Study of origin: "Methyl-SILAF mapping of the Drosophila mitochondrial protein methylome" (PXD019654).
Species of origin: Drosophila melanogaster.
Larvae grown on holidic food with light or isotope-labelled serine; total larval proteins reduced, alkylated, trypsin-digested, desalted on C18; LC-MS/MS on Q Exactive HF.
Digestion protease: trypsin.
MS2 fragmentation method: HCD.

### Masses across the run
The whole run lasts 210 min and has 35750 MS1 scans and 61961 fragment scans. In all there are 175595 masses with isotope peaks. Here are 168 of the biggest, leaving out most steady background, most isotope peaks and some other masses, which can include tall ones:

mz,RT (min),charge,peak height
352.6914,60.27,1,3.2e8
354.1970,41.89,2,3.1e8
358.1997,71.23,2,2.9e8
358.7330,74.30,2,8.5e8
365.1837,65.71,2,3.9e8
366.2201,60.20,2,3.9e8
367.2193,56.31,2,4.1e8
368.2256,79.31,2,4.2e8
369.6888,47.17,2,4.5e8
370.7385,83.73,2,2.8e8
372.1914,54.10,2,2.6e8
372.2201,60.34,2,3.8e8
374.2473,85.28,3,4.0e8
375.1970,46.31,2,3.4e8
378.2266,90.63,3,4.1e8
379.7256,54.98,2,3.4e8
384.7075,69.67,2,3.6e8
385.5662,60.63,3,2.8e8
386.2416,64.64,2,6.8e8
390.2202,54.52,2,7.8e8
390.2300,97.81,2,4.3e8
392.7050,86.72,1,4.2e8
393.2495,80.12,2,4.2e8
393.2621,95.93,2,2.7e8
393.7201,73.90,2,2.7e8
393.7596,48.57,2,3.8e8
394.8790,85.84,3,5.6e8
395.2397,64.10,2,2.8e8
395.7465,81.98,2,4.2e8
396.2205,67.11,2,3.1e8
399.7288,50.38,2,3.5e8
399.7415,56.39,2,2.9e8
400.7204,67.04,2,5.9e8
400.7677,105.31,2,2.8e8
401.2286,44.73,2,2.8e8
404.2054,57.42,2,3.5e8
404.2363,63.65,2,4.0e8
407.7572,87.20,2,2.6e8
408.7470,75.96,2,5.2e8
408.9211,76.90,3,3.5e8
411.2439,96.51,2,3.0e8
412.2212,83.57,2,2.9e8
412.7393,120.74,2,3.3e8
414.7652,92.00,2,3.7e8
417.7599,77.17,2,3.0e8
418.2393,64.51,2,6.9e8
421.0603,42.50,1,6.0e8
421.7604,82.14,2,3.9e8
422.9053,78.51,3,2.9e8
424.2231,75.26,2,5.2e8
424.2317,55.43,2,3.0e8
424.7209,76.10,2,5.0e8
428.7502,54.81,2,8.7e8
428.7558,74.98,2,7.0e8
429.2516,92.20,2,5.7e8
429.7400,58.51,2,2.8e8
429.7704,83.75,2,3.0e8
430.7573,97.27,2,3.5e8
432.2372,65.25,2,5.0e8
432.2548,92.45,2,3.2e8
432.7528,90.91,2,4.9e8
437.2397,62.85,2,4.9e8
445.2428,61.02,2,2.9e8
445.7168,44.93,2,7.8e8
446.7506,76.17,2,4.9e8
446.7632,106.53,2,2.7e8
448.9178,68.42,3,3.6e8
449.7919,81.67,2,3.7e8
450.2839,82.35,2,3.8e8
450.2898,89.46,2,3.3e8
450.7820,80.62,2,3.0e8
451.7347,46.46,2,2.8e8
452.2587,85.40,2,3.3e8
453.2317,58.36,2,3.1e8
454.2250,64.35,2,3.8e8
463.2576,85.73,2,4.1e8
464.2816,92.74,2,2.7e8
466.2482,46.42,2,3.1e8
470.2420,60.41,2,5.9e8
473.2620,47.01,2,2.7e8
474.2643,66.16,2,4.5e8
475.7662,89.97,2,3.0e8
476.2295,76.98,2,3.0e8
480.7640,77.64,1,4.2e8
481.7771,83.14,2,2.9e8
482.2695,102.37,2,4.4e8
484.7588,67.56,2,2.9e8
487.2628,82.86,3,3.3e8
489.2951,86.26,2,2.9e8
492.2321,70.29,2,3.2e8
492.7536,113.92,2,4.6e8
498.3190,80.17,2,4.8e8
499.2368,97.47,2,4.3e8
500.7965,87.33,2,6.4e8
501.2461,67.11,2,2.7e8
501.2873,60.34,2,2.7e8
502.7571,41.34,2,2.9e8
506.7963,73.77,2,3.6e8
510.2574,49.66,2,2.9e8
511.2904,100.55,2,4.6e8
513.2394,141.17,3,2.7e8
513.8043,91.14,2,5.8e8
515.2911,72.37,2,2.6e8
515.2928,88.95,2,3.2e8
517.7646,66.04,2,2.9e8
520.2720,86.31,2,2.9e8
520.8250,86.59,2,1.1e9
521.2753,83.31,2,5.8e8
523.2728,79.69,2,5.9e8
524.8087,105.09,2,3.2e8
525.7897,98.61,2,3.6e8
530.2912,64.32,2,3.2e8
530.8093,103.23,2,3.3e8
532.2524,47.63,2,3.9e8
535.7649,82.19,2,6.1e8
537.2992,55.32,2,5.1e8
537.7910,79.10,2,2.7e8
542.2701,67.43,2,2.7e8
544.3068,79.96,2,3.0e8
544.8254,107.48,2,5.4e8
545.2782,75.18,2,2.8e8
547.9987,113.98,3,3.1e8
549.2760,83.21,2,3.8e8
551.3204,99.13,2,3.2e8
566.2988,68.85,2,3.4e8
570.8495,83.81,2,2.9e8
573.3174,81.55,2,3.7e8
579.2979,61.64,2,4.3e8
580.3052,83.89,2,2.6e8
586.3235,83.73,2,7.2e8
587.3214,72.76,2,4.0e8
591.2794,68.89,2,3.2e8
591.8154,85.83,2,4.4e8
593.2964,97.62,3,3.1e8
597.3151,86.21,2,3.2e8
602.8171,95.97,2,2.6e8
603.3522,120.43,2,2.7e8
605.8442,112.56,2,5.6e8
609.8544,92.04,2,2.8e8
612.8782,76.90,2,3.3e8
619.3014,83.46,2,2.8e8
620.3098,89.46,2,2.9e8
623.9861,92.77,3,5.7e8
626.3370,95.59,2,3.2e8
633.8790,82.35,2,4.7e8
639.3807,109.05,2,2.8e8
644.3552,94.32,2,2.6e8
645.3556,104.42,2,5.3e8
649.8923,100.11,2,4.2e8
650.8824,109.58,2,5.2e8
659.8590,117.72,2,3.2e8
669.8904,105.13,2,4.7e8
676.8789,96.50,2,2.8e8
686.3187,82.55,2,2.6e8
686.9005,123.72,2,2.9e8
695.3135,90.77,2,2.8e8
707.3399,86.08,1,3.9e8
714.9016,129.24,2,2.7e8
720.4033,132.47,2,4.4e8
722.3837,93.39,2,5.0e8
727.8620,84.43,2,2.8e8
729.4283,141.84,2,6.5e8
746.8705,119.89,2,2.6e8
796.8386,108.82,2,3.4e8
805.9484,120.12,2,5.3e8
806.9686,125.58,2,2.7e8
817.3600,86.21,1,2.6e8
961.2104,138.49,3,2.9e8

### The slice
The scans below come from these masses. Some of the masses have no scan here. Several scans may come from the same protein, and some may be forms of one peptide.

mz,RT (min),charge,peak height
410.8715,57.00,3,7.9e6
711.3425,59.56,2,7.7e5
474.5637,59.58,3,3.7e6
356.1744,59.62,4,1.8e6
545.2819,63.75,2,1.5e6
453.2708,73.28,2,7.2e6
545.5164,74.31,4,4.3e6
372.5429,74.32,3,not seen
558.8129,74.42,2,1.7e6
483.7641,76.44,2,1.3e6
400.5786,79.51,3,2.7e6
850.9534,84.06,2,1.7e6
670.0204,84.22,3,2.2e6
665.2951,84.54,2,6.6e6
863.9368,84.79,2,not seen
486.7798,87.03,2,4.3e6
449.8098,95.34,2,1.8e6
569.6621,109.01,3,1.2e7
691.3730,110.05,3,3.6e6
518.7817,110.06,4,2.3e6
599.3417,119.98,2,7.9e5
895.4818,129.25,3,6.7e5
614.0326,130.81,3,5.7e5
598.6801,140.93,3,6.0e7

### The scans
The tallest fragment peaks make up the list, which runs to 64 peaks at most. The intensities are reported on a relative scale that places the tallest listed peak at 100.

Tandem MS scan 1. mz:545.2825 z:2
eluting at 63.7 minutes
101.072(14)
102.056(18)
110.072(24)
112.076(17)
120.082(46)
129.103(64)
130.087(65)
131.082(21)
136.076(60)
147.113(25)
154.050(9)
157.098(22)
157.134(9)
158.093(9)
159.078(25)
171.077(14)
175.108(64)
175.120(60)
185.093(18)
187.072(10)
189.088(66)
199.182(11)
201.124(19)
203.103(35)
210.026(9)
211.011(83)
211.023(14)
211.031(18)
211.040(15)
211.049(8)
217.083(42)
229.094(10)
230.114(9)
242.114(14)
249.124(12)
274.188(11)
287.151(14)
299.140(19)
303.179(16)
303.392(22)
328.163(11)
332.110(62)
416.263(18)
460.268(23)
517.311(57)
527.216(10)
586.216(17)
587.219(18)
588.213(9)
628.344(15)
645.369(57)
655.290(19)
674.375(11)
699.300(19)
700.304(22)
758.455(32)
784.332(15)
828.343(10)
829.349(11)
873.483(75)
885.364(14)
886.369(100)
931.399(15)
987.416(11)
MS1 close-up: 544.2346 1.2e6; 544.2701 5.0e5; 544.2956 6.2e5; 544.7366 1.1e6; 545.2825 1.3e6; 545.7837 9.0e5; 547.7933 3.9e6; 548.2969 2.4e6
Likeliest peptide: SEDLQTLQR
Reliability: 0.99
Other candidates: none in contention
From: ATP-dependent RNA helicase SUV3 homolog, mitochondrial (Suv3, Q9VN03)
Marked peaks:
| m/z | ion |
|---|---|
| 175.120 | y1 |
| 303.179 | y2 |
| 416.263 | y3 |
| 517.311 | y4 |
| 645.369 | y5 |
| 758.455 | y6 |
| 873.483 | y7 |
| 217.083 | b2 |
| 332.110 | b3 |
| 158.093 | y1-17 |
| 628.344 | y5-17 |
| 189.088 | a2 |
| 101.072 | Q immonium |
| 102.056 | E immonium |

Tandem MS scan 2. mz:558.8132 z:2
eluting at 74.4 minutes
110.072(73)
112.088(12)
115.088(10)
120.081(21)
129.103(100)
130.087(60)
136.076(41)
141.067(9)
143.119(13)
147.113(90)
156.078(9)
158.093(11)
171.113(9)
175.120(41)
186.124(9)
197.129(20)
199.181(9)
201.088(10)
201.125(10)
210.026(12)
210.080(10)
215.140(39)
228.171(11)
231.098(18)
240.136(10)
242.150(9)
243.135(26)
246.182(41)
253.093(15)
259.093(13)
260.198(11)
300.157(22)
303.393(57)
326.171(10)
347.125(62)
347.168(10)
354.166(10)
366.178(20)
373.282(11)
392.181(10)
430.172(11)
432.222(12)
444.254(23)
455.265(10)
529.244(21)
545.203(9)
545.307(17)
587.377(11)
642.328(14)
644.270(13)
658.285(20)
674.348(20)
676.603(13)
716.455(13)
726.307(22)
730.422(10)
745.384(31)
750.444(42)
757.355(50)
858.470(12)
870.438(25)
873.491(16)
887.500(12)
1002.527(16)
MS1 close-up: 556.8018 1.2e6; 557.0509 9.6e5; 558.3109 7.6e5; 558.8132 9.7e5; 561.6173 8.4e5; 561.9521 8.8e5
Likeliest peptide: IDHYEVLVK picked at isotope +1
Reliability: 0.99
Other candidates: none in contention
From: RE03883p (Dmel\CG13321, Q7JZZ3)
Marked peaks:
| m/z | ion |
|---|---|
| 147.113 | y1 |
| 246.182 | y2 |
| 587.377 | y5 |
| 750.444 | y6 |
| 887.500 | y7 |
| 444.254 | y7^2 |
| 1002.527 | y8 |
| 366.178 | b3 |
| 529.244 | b4 |
| 658.285 | b5 |
| 757.355 | b6 |
| 870.438 | b7 |
| 129.103 | y1-18 |
| 130.087 | y1-17 |
| 228.171 | y2-18 |
| 201.125 | a2 |
| 392.181 | int. YEV |
| 430.172 | int. HYE |
| 545.203 | int. DHYE |
| 110.072 | H immonium |
| 136.076 | Y immonium |

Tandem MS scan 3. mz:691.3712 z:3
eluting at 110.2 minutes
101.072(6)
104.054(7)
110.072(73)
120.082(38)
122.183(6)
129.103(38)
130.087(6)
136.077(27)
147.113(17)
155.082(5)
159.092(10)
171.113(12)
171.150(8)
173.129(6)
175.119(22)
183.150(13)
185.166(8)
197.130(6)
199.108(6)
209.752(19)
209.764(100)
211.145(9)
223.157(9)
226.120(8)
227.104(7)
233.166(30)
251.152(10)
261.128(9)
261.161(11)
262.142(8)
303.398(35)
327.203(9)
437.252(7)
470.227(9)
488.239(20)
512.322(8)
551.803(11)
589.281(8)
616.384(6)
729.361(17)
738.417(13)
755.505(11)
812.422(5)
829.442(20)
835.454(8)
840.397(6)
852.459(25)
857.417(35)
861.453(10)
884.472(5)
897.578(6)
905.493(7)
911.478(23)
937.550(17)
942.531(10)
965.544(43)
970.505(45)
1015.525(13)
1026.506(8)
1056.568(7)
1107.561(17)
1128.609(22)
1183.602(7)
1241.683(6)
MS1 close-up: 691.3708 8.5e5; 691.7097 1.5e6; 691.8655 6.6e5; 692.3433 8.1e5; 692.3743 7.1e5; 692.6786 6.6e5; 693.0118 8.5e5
Likeliest peptide: RIELPENLHIQYEYVR
Reliability: 0.99
Other candidates: none in contention
From: Large ribosomal subunit protein mL50 (mRpL50, Q9V3E3)
Marked peaks:
| m/z | ion |
|---|---|
| 175.119 | y1 |
| 437.252 | y3 |
| 729.361 | y5 |
| 857.417 | y6 |
| 970.505 | y7 |
| 1107.561 | y8 |
| 512.322 | b4 |
| 738.417 | b6 |
| 852.459 | b7 |
| 965.544 | b8 |
| 551.803 | b9^2 |
| 840.397 | y6-17 |
| 937.550 | a8 |
| 101.072 | Q immonium |
| 110.072 | H immonium |
| 136.077 | Y immonium |

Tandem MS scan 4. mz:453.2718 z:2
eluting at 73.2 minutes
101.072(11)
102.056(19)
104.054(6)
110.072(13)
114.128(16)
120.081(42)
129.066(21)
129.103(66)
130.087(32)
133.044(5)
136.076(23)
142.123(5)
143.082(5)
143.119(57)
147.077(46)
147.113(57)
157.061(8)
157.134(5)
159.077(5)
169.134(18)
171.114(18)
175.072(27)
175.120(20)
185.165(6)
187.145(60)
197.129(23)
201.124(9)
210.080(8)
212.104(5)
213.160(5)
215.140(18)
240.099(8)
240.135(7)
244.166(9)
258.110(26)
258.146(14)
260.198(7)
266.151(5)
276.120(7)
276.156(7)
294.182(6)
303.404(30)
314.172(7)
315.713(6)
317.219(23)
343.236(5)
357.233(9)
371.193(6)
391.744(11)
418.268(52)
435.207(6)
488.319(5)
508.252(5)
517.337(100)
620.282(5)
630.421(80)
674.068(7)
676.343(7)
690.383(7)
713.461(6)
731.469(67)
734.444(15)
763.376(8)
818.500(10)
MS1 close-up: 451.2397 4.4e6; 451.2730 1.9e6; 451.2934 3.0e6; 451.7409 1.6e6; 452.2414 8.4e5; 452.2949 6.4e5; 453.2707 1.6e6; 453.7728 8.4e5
Likeliest peptide: SSTLVTGLK
Reliability: 0.99
Other candidates: none in contention
From: Large ribosomal subunit protein mL50 (mRpL50, Q9V3E3)
Marked peaks:
| m/z | ion |
|---|---|
| 147.113 | y1 |
| 260.198 | y2 |
| 317.219 | y3 |
| 418.268 | y4 |
| 517.337 | y5 |
| 630.421 | y6 |
| 315.713 | y6^2 |
| 731.469 | y7 |
| 818.500 | y8 |
| 175.072 | b2 |
| 276.120 | b3 |
| 129.103 | y1-18 |
| 130.087 | y1-17 |
| 201.124 | y4-17^2 |
| 713.461 | y7-18 |
| 357.233 | y7-18^2 |
| 157.061 | b2-18 |
| 258.110 | b3-18 |
| 371.193 | b4-18 |
| 147.077 | a2 |
| 143.119 | int. GL-28 |
| 159.077 | int. TG |
| 171.114 | int. GL |
| 185.165 | int. LV-28 |
| 187.145 | int. TL-28 |
| 197.129 | int. TL-18 |
| 213.160 | int. LV |
| 215.140 | int. TL |
| 240.135 | int. VTG-18 |
| 258.146 | int. VTG |

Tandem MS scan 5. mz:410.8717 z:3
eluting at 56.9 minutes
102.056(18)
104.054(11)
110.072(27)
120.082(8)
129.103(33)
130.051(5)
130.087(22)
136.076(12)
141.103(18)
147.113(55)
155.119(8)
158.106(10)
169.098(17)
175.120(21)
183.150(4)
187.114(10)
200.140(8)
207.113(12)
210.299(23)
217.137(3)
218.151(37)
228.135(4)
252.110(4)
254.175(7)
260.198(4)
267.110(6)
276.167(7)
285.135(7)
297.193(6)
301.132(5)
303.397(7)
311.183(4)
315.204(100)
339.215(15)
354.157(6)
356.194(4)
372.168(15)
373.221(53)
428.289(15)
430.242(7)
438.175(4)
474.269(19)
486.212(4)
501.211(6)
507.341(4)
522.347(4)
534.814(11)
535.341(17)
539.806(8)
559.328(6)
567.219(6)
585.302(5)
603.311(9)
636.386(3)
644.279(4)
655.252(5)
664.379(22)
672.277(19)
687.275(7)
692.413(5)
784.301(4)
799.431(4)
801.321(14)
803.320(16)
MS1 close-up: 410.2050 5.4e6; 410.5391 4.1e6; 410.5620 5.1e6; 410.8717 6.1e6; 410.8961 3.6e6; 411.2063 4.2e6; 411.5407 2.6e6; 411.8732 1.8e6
Likeliest peptide: AYHNGEMLPAK
Reliability: 0.99
Other candidates: none in contention
From: RE03883p (Dmel\CG13321, Q7JZZ3)
Marked peaks:
| m/z | ion |
|---|---|
| 147.113 | y1 |
| 218.151 | y2 |
| 315.204 | y3 |
| 158.106 | y3^2 |
| 428.289 | y4 |
| 559.328 | y5 |
| 372.168 | b3 |
| 486.212 | b4 |
| 672.277 | b6 |
| 803.320 | b7 |
| 129.103 | y1-18 |
| 130.087 | y1-17 |
| 200.140 | y2-18 |
| 297.193 | y3-18 |
| 354.157 | b3-18 |
| 655.252 | b6-17 |
| 207.113 | a2 |
| 644.279 | a6 |
| 141.103 | int. PA-28 |
| 169.098 | int. PA |
| 252.110 | int. HN |
| 301.132 | int. YH |
| 438.175 | int. HNGE |
| 102.056 | E immonium |
| 104.054 | M immonium |
| 110.072 | H immonium |
| 136.076 | Y immonium |

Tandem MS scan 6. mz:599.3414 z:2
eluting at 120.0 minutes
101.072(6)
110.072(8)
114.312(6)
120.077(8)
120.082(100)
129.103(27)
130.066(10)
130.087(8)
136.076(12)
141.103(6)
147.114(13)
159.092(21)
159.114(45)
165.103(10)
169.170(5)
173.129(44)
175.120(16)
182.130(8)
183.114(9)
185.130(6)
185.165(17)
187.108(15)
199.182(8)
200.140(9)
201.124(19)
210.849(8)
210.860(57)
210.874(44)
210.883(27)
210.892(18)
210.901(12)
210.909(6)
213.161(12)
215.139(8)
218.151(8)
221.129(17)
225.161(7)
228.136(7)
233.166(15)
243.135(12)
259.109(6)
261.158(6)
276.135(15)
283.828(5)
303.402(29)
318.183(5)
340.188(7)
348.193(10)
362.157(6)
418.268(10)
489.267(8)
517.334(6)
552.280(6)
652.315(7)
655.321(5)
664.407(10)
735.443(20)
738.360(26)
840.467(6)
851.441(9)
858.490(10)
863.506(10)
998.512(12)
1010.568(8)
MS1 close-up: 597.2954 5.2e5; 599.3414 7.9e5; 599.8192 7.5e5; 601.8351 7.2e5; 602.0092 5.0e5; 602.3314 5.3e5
Likeliest peptide: unidentified
Part of the spectrum fits: SIFIWYQNK (2+), giving y1 147.114, b2 201.124, b3 348.193, y4 552.280, y5 738.360, y6 851.441, y7 998.512

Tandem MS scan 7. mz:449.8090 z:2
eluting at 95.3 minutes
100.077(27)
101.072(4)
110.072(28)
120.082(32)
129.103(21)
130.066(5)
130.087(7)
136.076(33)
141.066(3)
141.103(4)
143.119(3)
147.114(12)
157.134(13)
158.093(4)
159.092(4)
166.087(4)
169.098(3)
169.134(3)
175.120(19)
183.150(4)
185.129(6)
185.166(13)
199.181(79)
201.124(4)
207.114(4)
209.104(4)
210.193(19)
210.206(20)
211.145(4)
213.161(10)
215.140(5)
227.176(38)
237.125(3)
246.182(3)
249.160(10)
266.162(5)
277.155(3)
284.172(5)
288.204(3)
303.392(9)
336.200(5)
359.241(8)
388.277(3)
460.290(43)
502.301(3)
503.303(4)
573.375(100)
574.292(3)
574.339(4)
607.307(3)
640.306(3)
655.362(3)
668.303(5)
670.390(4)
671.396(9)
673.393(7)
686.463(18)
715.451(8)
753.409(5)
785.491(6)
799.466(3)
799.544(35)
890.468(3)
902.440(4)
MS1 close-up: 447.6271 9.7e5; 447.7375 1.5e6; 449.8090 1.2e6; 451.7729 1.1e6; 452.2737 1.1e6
Likeliest peptide: VLILTLAR
Reliability: 0.99
Other candidates: none in contention
From: Mediator of RNA polymerase II transcription subunit 23 (MED23, Q9W1X7)
Marked peaks:
| m/z | ion |
|---|---|
| 175.120 | y1 |
| 359.241 | y3 |
| 460.290 | y4 |
| 573.375 | y5 |
| 686.463 | y6 |
| 799.544 | y7 |
| 213.161 | b2 |
| 158.093 | y1-17 |
| 185.166 | a2 |

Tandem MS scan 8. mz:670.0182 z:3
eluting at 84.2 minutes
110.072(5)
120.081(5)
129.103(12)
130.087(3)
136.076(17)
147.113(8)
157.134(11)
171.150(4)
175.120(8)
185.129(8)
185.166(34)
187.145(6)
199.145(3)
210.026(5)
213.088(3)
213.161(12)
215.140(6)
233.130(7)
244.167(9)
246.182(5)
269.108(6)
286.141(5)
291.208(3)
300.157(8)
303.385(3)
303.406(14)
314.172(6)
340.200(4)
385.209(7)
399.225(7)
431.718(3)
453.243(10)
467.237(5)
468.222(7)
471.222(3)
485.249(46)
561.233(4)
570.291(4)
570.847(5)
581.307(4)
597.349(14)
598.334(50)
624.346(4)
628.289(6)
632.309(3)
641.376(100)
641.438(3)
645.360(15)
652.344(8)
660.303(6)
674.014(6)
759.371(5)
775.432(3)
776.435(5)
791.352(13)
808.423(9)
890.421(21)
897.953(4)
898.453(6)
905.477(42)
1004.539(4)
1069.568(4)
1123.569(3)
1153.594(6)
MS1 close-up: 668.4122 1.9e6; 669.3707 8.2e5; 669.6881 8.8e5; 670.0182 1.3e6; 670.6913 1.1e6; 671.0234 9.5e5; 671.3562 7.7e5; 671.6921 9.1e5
Likeliest peptide: VIPNKGC[Carbamidomethyl]AYVPYGGGEVVK picked at isotope +1
Reliability: 0.80
Other candidates: VIPN[Deamidated]KGC[Carbamidomethyl]AYVPYGGGEVVK (0.10)
From: RE03883p (Dmel\CG13321, Q7JZZ3)
Marked peaks, taking the likeliest candidate:
| m/z | ion |
|---|---|
| 147.113 | y1 |
| 246.182 | y2 |
| 645.360 | y7 |
| 808.423 | y8 |
| 905.477 | y9 |
| 453.243 | y9^2 |
| 1004.539 | y10 |
| 897.953 | y17^2 |
| 213.161 | b2 |
| 385.209 | b7^2 |
| 129.103 | y1-18 |
| 130.087 | y1-17 |
| 185.166 | a2 |
| 286.141 | int. GEV |
| 340.200 | int. PNK |
| 561.233 | int. PYGGGE |
| 628.289 | int. PNKGC[Carbamidomethyl]A |
| 136.076 | Y immonium |
| 898.453 | y17^2 iso1 |

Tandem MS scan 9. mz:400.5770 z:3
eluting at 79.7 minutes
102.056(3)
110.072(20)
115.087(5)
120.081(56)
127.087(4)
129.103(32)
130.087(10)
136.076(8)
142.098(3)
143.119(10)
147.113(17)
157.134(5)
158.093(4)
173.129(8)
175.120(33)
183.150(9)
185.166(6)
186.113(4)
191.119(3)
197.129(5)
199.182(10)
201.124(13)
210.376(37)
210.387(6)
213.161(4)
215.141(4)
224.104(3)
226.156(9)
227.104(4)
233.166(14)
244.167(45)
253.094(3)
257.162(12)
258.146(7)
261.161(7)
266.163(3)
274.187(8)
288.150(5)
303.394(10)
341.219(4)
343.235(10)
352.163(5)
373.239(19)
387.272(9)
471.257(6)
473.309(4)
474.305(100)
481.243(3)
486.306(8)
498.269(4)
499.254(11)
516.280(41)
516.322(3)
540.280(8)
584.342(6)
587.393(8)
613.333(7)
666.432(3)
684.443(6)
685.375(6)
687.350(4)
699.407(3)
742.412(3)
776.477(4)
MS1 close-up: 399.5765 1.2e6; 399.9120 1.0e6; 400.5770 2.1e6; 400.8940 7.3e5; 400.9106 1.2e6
Likeliest peptide: VKSSNPLSIVR
Reliability: 0.99
Other candidates: none in contention
From: GEO13367p1 (Tom6, Q6IGW6)
Marked peaks:
| m/z | ion |
|---|---|
| 175.120 | y1 |
| 274.187 | y2 |
| 387.272 | y3 |
| 474.305 | y4 |
| 587.393 | y5 |
| 684.443 | y6 |
| 516.280 | b5 |
| 613.333 | b6 |
| 158.093 | y1-17 |
| 257.162 | y2-17 |
| 666.432 | y6-18 |
| 498.269 | b5-18 |
| 499.254 | b5-17 |

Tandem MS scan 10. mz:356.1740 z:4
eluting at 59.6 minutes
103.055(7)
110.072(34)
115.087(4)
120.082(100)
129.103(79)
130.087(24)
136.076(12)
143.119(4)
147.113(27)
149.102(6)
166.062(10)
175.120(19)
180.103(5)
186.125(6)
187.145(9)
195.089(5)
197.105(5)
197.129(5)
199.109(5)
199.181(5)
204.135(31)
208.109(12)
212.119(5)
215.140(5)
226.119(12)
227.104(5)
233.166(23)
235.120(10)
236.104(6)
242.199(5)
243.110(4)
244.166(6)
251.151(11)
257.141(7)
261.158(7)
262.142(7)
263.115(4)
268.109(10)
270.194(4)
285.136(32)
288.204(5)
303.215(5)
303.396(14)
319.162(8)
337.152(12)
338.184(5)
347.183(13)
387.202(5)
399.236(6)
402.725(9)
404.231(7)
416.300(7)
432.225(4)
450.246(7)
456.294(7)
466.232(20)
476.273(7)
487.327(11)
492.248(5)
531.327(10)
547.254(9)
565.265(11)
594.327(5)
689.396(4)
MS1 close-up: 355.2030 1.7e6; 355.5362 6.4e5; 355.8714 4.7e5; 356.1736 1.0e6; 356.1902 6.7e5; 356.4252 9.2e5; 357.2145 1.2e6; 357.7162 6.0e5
Likeliest peptide: FHPETDTKFDGK
Reliability: 0.99
Other candidates: none in contention
From: Large ribosomal subunit protein mL50 (mRpL50, Q9V3E3)
Marked peaks:
| m/z | ion |
|---|---|
| 147.113 | y1 |
| 204.135 | y2 |
| 319.162 | y3 |
| 466.232 | y4 |
| 594.327 | y5 |
| 285.136 | b2 |
| 129.103 | y1-18 |
| 130.087 | y1-17 |
| 186.125 | y2-18 |
| 257.141 | a2 |
| 492.248 | int. DTKF |
| 110.072 | H immonium |
| 120.082 | F immonium |

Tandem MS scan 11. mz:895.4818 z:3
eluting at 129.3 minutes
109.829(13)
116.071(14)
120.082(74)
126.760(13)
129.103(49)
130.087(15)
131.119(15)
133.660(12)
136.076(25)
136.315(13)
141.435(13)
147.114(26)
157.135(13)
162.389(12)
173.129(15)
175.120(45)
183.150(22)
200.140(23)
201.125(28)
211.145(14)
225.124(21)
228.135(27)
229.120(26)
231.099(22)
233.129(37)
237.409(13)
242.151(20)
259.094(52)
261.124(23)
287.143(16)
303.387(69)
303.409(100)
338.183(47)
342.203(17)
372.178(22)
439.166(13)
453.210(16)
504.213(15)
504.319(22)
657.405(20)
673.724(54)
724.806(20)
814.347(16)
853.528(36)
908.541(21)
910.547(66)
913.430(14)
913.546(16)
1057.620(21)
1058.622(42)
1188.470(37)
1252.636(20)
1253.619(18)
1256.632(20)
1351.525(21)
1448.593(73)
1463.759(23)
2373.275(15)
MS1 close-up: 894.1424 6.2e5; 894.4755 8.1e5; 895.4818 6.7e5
Likeliest peptide: none found

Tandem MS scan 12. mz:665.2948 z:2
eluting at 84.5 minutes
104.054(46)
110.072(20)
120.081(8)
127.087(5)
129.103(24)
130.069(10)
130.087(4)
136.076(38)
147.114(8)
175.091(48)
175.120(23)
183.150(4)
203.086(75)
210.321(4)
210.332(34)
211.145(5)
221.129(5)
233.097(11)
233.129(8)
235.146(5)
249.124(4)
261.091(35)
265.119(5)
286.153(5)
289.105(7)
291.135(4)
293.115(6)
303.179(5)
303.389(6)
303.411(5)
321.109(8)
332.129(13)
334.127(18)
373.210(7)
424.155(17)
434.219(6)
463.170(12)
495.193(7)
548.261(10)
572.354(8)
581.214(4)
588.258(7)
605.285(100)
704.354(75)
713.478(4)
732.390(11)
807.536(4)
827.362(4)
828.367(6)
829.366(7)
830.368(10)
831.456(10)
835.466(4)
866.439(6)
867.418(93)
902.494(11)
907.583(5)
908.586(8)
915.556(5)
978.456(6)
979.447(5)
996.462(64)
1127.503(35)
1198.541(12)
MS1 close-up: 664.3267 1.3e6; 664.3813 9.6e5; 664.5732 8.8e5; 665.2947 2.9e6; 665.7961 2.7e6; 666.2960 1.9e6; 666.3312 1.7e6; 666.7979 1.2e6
Likeliest peptide: MAMEYVGNMQR
Reliability: 0.99
Other candidates: none in contention
From: Mitochondrial import inner membrane translocase subunit Tim22 (Tim22, Q8IN78)
Marked peaks:
| m/z | ion |
|---|---|
| 175.120 | y1 |
| 303.179 | y2 |
| 434.219 | y3 |
| 548.261 | y4 |
| 605.285 | y5 |
| 704.354 | y6 |
| 867.418 | y7 |
| 996.462 | y8 |
| 1127.503 | y9 |
| 1198.541 | y10 |
| 203.086 | b2 |
| 334.127 | b3 |
| 463.170 | b4 |
| 286.153 | y2-17 |
| 588.258 | y5-17 |
| 978.456 | y8-18 |
| 175.091 | a2 |
| 233.097 | int. ME-28 |
| 261.091 | int. ME |
| 265.119 | int. EY-28 |
| 293.115 | int. EY |
| 332.129 | int. AME |
| 424.155 | int. MEY |
| 495.193 | int. AMEY |
| 104.054 | M immonium |
| 136.076 | Y immonium |

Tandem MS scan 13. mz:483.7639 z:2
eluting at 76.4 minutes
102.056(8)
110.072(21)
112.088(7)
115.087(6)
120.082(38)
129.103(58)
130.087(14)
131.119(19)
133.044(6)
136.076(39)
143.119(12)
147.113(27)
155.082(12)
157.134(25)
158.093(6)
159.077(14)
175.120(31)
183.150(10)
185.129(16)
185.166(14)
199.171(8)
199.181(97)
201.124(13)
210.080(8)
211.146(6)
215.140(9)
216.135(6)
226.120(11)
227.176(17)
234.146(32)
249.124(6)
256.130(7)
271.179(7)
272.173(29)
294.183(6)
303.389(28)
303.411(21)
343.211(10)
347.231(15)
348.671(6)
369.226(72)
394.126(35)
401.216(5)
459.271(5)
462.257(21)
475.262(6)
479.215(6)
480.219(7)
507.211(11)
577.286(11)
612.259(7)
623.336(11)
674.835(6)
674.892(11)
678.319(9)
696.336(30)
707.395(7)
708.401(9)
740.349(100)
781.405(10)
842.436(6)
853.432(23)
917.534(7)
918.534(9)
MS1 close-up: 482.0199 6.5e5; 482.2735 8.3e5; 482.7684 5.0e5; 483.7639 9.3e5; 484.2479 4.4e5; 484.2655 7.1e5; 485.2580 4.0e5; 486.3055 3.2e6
Likeliest peptide: IIYPWM[Oxidation]K
Reliability: 0.85
Other candidates: none in contention
From: Homeotic protein deformed (Dfd, P07548)
Marked peaks:
| m/z | ion |
|---|---|
| 147.113 | y1 |
| 577.286 | y4 |
| 740.349 | y5 |
| 853.432 | y6 |
| 227.176 | b2 |
| 129.103 | y1-18 |
| 130.087 | y1-17 |
| 199.181 | a2 |
| 136.076 | Y immonium |

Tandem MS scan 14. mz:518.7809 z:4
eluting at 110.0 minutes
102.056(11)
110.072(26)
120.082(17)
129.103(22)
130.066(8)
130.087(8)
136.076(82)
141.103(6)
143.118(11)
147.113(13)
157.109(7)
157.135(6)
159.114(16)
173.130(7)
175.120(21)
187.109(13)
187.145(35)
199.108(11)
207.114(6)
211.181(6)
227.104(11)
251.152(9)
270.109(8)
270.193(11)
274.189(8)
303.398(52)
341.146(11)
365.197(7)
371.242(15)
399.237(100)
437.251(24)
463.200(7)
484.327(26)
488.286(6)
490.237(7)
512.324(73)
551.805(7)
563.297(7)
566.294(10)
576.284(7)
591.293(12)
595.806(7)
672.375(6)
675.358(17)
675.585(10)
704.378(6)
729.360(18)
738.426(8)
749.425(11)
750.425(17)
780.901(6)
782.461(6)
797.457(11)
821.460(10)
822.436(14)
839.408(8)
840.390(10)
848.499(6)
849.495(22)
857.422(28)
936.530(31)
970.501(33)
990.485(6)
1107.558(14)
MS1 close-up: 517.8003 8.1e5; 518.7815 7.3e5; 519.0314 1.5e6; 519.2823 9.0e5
Same neutral mass as scan 3, at another charge and at about the same time. The peaks in common include scan 3's b6, b9^2, y1, y3, y5, y6, y7 and y8.
Likeliest peptide: RIELPENLHIQYEYVR
Reliability: 0.99
Other candidates: none in contention
From: Large ribosomal subunit protein mL50 (mRpL50, Q9V3E3)
Marked peaks:
| m/z | ion |
|---|---|
| 175.120 | y1 |
| 274.189 | y2 |
| 437.251 | y3 |
| 566.294 | y4 |
| 729.360 | y5 |
| 857.422 | y6 |
| 970.501 | y7 |
| 1107.558 | y8 |
| 780.901 | y12^2 |
| 270.193 | b2 |
| 399.237 | b3 |
| 512.324 | b4 |
| 738.426 | b6 |
| 551.805 | b9^2 |
| 672.375 | b11^2 |
| 157.109 | y1-18 |
| 839.408 | y6-18 |
| 840.390 | y6-17 |
| 371.242 | a3 |
| 484.327 | a4 |
| 199.108 | int. PE-28 |
| 227.104 | int. PE |
| 251.152 | int. LH |
| 341.146 | int. PEN |
| 365.197 | int. NLH |
| 591.293 | int. PENLH |
| 704.378 | int. PENLHI |
| 102.056 | E immonium |
| 110.072 | H immonium |
| 136.076 | Y immonium |

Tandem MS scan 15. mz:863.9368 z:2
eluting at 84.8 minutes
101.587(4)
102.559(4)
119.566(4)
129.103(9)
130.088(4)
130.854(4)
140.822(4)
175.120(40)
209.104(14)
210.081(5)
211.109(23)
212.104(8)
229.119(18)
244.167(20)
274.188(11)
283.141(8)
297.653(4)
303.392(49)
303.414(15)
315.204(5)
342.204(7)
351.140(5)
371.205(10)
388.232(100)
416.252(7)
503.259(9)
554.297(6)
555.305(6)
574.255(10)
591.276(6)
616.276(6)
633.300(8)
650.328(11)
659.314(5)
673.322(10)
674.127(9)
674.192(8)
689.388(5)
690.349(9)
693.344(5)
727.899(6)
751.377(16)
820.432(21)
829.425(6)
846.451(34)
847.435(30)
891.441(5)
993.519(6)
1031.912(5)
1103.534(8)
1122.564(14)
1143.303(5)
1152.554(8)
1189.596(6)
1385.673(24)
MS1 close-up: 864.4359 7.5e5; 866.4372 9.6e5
Likeliest peptide: [Acetyl]-SVLPNAGNNESSVTAPK
Reliability: 0.90
Other candidates: none in contention
From: Mitochondrial import inner membrane translocase subunit Tim22 (Tim22, Q8IN78)
Marked peaks:
| m/z | ion |
|---|---|
| 244.167 | y2 |
| 315.204 | y3 |
| 416.252 | y4 |
| 689.388 | y7 |
| 1103.534 | y11 |
| 1385.673 | y14 |
| 693.344 | y14^2 |
| 229.119 | b2 |
| 342.204 | b3 |
| 129.103 | y1-18 |
| 130.088 | y1-17 |
| 211.109 | b2-18 |
| 891.441 | b9-18 |

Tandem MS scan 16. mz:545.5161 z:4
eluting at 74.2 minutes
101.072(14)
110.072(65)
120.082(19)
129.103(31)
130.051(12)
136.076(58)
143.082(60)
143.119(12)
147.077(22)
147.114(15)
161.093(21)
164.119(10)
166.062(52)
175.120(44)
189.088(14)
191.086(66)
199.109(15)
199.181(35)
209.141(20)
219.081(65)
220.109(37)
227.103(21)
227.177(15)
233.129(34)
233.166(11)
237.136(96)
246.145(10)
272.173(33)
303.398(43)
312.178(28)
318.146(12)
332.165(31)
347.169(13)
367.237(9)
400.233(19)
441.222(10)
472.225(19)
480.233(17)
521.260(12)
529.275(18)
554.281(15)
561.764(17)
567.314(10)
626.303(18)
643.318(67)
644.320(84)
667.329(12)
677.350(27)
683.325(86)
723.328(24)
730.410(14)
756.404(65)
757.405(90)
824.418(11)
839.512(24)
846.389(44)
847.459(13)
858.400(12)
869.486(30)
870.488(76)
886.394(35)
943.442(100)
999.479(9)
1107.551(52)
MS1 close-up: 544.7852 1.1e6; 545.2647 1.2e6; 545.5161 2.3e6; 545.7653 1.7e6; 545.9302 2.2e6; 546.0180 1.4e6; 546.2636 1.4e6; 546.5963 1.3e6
Likeliest peptide: VHPSHQC[Carbamidomethyl]LYIPYGGQEHR picked at isotope +1
Reliability: 0.99
Other candidates: none in contention
From: RE03883p (Dmel\CG13321, Q7JZZ3)
Marked peaks:
| m/z | ion |
|---|---|
| 175.120 | y1 |
| 312.178 | y2 |
| 441.222 | y3 |
| 626.303 | y5 |
| 683.325 | y6 |
| 846.389 | y7 |
| 943.442 | y8 |
| 472.225 | y8^2 |
| 237.136 | b2 |
| 480.233 | b8^2 |
| 561.764 | b9^2 |
| 209.141 | a2 |
| 318.146 | int. PYG |
| 723.328 | int. PSHQC[Carbamidomethyl]L |
| 101.072 | Q immonium |
| 110.072 | H immonium |
| 136.076 | Y immonium |

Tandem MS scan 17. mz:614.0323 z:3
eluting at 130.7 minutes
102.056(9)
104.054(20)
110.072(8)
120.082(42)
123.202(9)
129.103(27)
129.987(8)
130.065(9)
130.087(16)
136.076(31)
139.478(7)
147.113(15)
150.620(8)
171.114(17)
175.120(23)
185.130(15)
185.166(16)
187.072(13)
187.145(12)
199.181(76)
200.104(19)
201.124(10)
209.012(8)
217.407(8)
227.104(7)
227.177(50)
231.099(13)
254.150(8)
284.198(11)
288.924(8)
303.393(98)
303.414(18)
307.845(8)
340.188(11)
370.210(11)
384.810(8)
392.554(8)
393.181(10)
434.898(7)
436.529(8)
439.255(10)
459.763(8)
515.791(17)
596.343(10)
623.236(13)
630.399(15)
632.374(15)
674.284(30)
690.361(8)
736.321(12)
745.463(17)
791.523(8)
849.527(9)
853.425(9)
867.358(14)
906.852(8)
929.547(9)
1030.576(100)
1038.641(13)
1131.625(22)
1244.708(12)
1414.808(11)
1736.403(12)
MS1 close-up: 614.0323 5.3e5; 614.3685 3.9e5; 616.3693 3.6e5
Likeliest peptide: LLAQGLLTPGMLSELRK
Reliability: 0.99
Other candidates: none in contention
From: ATP-dependent RNA helicase SUV3 homolog, mitochondrial (Suv3, Q9VN03)
Marked peaks:
| m/z | ion |
|---|---|
| 147.113 | y1 |
| 632.374 | y5 |
| 745.463 | y6 |
| 1030.576 | y9 |
| 515.791 | y9^2 |
| 1131.625 | y10 |
| 1244.708 | y11 |
| 1414.808 | y13 |
| 227.177 | b2 |
| 129.103 | y1-18 |
| 130.087 | y1-17 |
| 199.181 | a2 |
| 284.198 | int. GLL |
| 370.210 | int. LAQG |
| 102.056 | E immonium |
| 104.054 | M immonium |

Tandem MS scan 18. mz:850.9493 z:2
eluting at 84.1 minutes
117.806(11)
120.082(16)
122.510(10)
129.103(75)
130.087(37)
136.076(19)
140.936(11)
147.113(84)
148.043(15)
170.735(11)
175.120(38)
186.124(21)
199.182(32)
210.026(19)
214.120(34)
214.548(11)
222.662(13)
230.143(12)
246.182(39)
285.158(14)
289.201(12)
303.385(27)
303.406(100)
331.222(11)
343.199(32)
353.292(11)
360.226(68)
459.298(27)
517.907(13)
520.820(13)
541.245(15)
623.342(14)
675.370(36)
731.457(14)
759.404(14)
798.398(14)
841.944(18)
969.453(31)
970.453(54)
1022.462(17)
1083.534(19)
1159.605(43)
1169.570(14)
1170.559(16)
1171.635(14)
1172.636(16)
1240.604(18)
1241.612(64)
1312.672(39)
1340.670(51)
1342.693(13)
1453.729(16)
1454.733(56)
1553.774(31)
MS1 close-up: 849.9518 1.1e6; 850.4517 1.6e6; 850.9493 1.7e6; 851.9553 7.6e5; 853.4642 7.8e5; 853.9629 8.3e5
Likeliest peptide: no peptide assigned

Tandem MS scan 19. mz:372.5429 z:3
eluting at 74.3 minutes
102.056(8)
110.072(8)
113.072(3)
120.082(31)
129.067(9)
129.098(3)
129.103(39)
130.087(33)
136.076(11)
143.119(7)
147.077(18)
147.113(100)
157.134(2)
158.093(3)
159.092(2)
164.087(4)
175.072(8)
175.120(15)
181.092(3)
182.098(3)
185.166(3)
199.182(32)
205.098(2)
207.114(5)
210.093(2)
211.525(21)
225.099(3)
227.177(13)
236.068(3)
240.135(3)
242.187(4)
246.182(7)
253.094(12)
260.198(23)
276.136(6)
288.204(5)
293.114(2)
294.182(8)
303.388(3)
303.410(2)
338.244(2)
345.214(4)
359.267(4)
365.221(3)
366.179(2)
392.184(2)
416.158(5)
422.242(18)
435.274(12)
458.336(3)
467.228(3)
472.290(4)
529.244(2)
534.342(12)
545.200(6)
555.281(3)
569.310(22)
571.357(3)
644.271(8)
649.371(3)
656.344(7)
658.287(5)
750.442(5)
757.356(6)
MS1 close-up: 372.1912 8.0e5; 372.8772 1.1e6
Likeliest peptide: IDHYEVLVK
Reliability: 0.99
Other candidates: none in contention
From: RE03883p (Dmel\CG13321, Q7JZZ3)
Marked peaks:
| m/z | ion |
|---|---|
| 147.113 | y1 |
| 246.182 | y2 |
| 359.267 | y3 |
| 458.336 | y4 |
| 750.442 | y6 |
| 366.179 | b3 |
| 529.244 | b4 |
| 658.287 | b5 |
| 757.356 | b6 |
| 129.103 | y1-18 |
| 130.087 | y1-17 |
| 392.184 | int. YEV |
| 416.158 | int. DHY |
| 545.200 | int. DHYE |
| 102.056 | E immonium |
| 110.072 | H immonium |
| 136.076 | Y immonium |
Looks chimeric with: SSFGAFK (2+), giving b2 175.072, y2 294.182, y3 365.221, y4 422.242, y5 569.310, y6 656.344

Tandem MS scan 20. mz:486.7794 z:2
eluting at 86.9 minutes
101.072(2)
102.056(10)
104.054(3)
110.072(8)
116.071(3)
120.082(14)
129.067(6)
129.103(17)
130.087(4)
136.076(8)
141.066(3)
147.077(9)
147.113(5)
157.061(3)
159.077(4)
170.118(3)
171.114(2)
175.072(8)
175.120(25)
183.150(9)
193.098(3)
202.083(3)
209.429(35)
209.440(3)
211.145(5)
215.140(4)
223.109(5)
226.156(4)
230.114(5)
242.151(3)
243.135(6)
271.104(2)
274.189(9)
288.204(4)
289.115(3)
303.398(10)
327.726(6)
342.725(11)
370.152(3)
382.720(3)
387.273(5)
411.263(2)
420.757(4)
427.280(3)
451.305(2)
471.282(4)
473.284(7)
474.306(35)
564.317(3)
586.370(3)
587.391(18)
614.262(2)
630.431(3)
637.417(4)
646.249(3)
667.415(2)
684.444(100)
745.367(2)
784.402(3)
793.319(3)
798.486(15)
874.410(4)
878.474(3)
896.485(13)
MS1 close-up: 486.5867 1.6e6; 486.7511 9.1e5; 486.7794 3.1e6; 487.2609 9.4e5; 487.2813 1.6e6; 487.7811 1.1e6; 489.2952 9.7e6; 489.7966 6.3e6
Against scan 9, the neutral mass is about 227.16 Da lighter. The peaks in common include scan 9's y1, y2, y3, y4, y5 and y6. Moved by the same mass: that scan's b5 to 289.115 (b3 here).
Likeliest peptide: SSNPLSIVR
Reliability: 0.99
Other candidates: none in contention
From: GEO13367p1 (Tom6, Q6IGW6)
Marked peaks:
| m/z | ion |
|---|---|
| 175.120 | y1 |
| 274.189 | y2 |
| 387.273 | y3 |
| 474.306 | y4 |
| 587.391 | y5 |
| 684.444 | y6 |
| 342.725 | y6^2 |
| 798.486 | y7 |
| 175.072 | b2 |
| 289.115 | b3 |
| 667.415 | y6-17 |
| 157.061 | b2-18 |
| 271.104 | b3-18 |
| 147.077 | a2 |
| 183.150 | int. PL-28 |
| 202.083 | int. SN |
| 211.145 | int. PL |
| 411.263 | int. PLSI |

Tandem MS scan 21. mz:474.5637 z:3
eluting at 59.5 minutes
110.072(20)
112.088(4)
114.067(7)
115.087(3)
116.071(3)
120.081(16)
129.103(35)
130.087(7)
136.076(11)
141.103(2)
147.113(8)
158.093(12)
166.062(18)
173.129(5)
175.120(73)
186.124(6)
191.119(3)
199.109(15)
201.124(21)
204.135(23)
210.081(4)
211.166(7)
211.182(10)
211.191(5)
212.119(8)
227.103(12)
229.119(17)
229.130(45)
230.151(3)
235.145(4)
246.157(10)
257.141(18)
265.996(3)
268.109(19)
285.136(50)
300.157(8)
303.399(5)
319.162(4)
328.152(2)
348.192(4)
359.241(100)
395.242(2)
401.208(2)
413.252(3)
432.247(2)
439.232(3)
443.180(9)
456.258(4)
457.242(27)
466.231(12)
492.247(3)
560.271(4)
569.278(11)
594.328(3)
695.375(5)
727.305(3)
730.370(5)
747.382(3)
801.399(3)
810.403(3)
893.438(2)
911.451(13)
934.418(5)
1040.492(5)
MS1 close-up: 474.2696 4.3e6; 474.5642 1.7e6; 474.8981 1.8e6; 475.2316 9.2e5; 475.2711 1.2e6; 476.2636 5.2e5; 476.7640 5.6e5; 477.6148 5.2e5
The same neutral mass as scan 10, in a different charge state and at about the same time. The peaks in common include that scan's b2, y1, y2, y3, y4 and y5.
Likeliest peptide: FHPETDTKFDGK
Reliability: 0.99
Other candidates: none in contention
From: Large ribosomal subunit protein mL50 (mRpL50, Q9V3E3)
Marked peaks:
| m/z | ion |
|---|---|
| 147.113 | y1 |
| 204.135 | y2 |
| 319.162 | y3 |
| 466.231 | y4 |
| 594.328 | y5 |
| 695.375 | y6 |
| 348.192 | y6^2 |
| 810.403 | y7 |
| 911.451 | y8 |
| 1040.492 | y9 |
| 569.278 | y10^2 |
| 285.136 | b2 |
| 727.305 | b6 |
| 129.103 | y1-18 |
| 130.087 | y1-17 |
| 186.124 | y2-18 |
| 893.438 | y8-18 |
| 560.271 | y10-18^2 |
| 257.141 | a2 |
| 328.152 | int. PET |
| 443.180 | int. PETD |
| 492.247 | int. DTKF |
| 110.072 | H immonium |
| 120.081 | F immonium |

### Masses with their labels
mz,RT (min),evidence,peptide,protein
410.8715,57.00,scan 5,AYHNGEMLPAK,RE03883p (Q7JZZ3)
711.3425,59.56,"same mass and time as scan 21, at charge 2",FHPETDTKFDGK,mRpL50
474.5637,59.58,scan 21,FHPETDTKFDGK,mRpL50
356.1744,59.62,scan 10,FHPETDTKFDGK,mRpL50
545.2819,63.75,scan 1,SEDLQTLQR,Suv3
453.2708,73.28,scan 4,SSTLVTGLK,mRpL50
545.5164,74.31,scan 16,VHPSHQC[Carbamidomethyl]LYIPYGGQEHR picked at isotope +1,RE03883p (Q7JZZ3)
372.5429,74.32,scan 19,IDHYEVLVK,RE03883p (Q7JZZ3)
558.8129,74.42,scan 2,IDHYEVLVK picked at isotope +1,RE03883p (Q7JZZ3)
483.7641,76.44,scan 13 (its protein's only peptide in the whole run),IIYPWM[Oxidation]K,Dfd (rests on one peptide)
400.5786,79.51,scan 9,VKSSNPLSIVR,Tom6
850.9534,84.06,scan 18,unlabelled,-
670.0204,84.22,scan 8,VIPNKGC[Carbamidomethyl]AYVPYGGGEVVK picked at isotope +1 (uncertain),RE03883p (Q7JZZ3)
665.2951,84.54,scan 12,MAMEYVGNMQR,Tim22
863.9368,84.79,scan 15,[Acetyl]-SVLPNAGNNESSVTAPK,Tim22
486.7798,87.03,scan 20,SSNPLSIVR,Tom6
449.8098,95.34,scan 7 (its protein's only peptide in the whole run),VLILTLAR,MED23 (rests on one peptide)
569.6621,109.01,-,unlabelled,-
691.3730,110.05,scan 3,RIELPENLHIQYEYVR,mRpL50
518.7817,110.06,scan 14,RIELPENLHIQYEYVR,mRpL50
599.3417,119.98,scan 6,unlabelled,-
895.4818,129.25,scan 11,unlabelled,-
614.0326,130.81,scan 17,LLAQGLLTPGMLSELRK,Suv3
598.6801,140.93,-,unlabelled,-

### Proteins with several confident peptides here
- Scans 1 and 17: 2 peptides of ATP-dependent RNA helicase SUV3 homolog, mitochondrial (Suv3, Q9VN03). These scans cover residues 475-483 and 704-720 of its 763 residues.
- Scans 2, 5, 8, 16 and 19: 4 peptides of RE03883p (Dmel\CG13321, Q7JZZ3). These scans cover residues 36-46, 118-135, 188-206 and 277-285 of its 286 residues.
- Scans 3, 4, 10, 14 and 21: 3 peptides of Large ribosomal subunit protein mL50 (mRpL50, Q9V3E3). These scans cover residues 133-160 and 166-174 of its 189 residues.
- Scans 9 and 20: 2 peptides of GEO13367p1 (Tom6, Q6IGW6). These scans cover residues 2-12 of its 52 residues.
- Scans 12 and 15: 2 peptides of Mitochondrial import inner membrane translocase subunit Tim22 (Tim22, Q8IN78). These scans cover residues 2-18 and 28-38 of its 195 residues.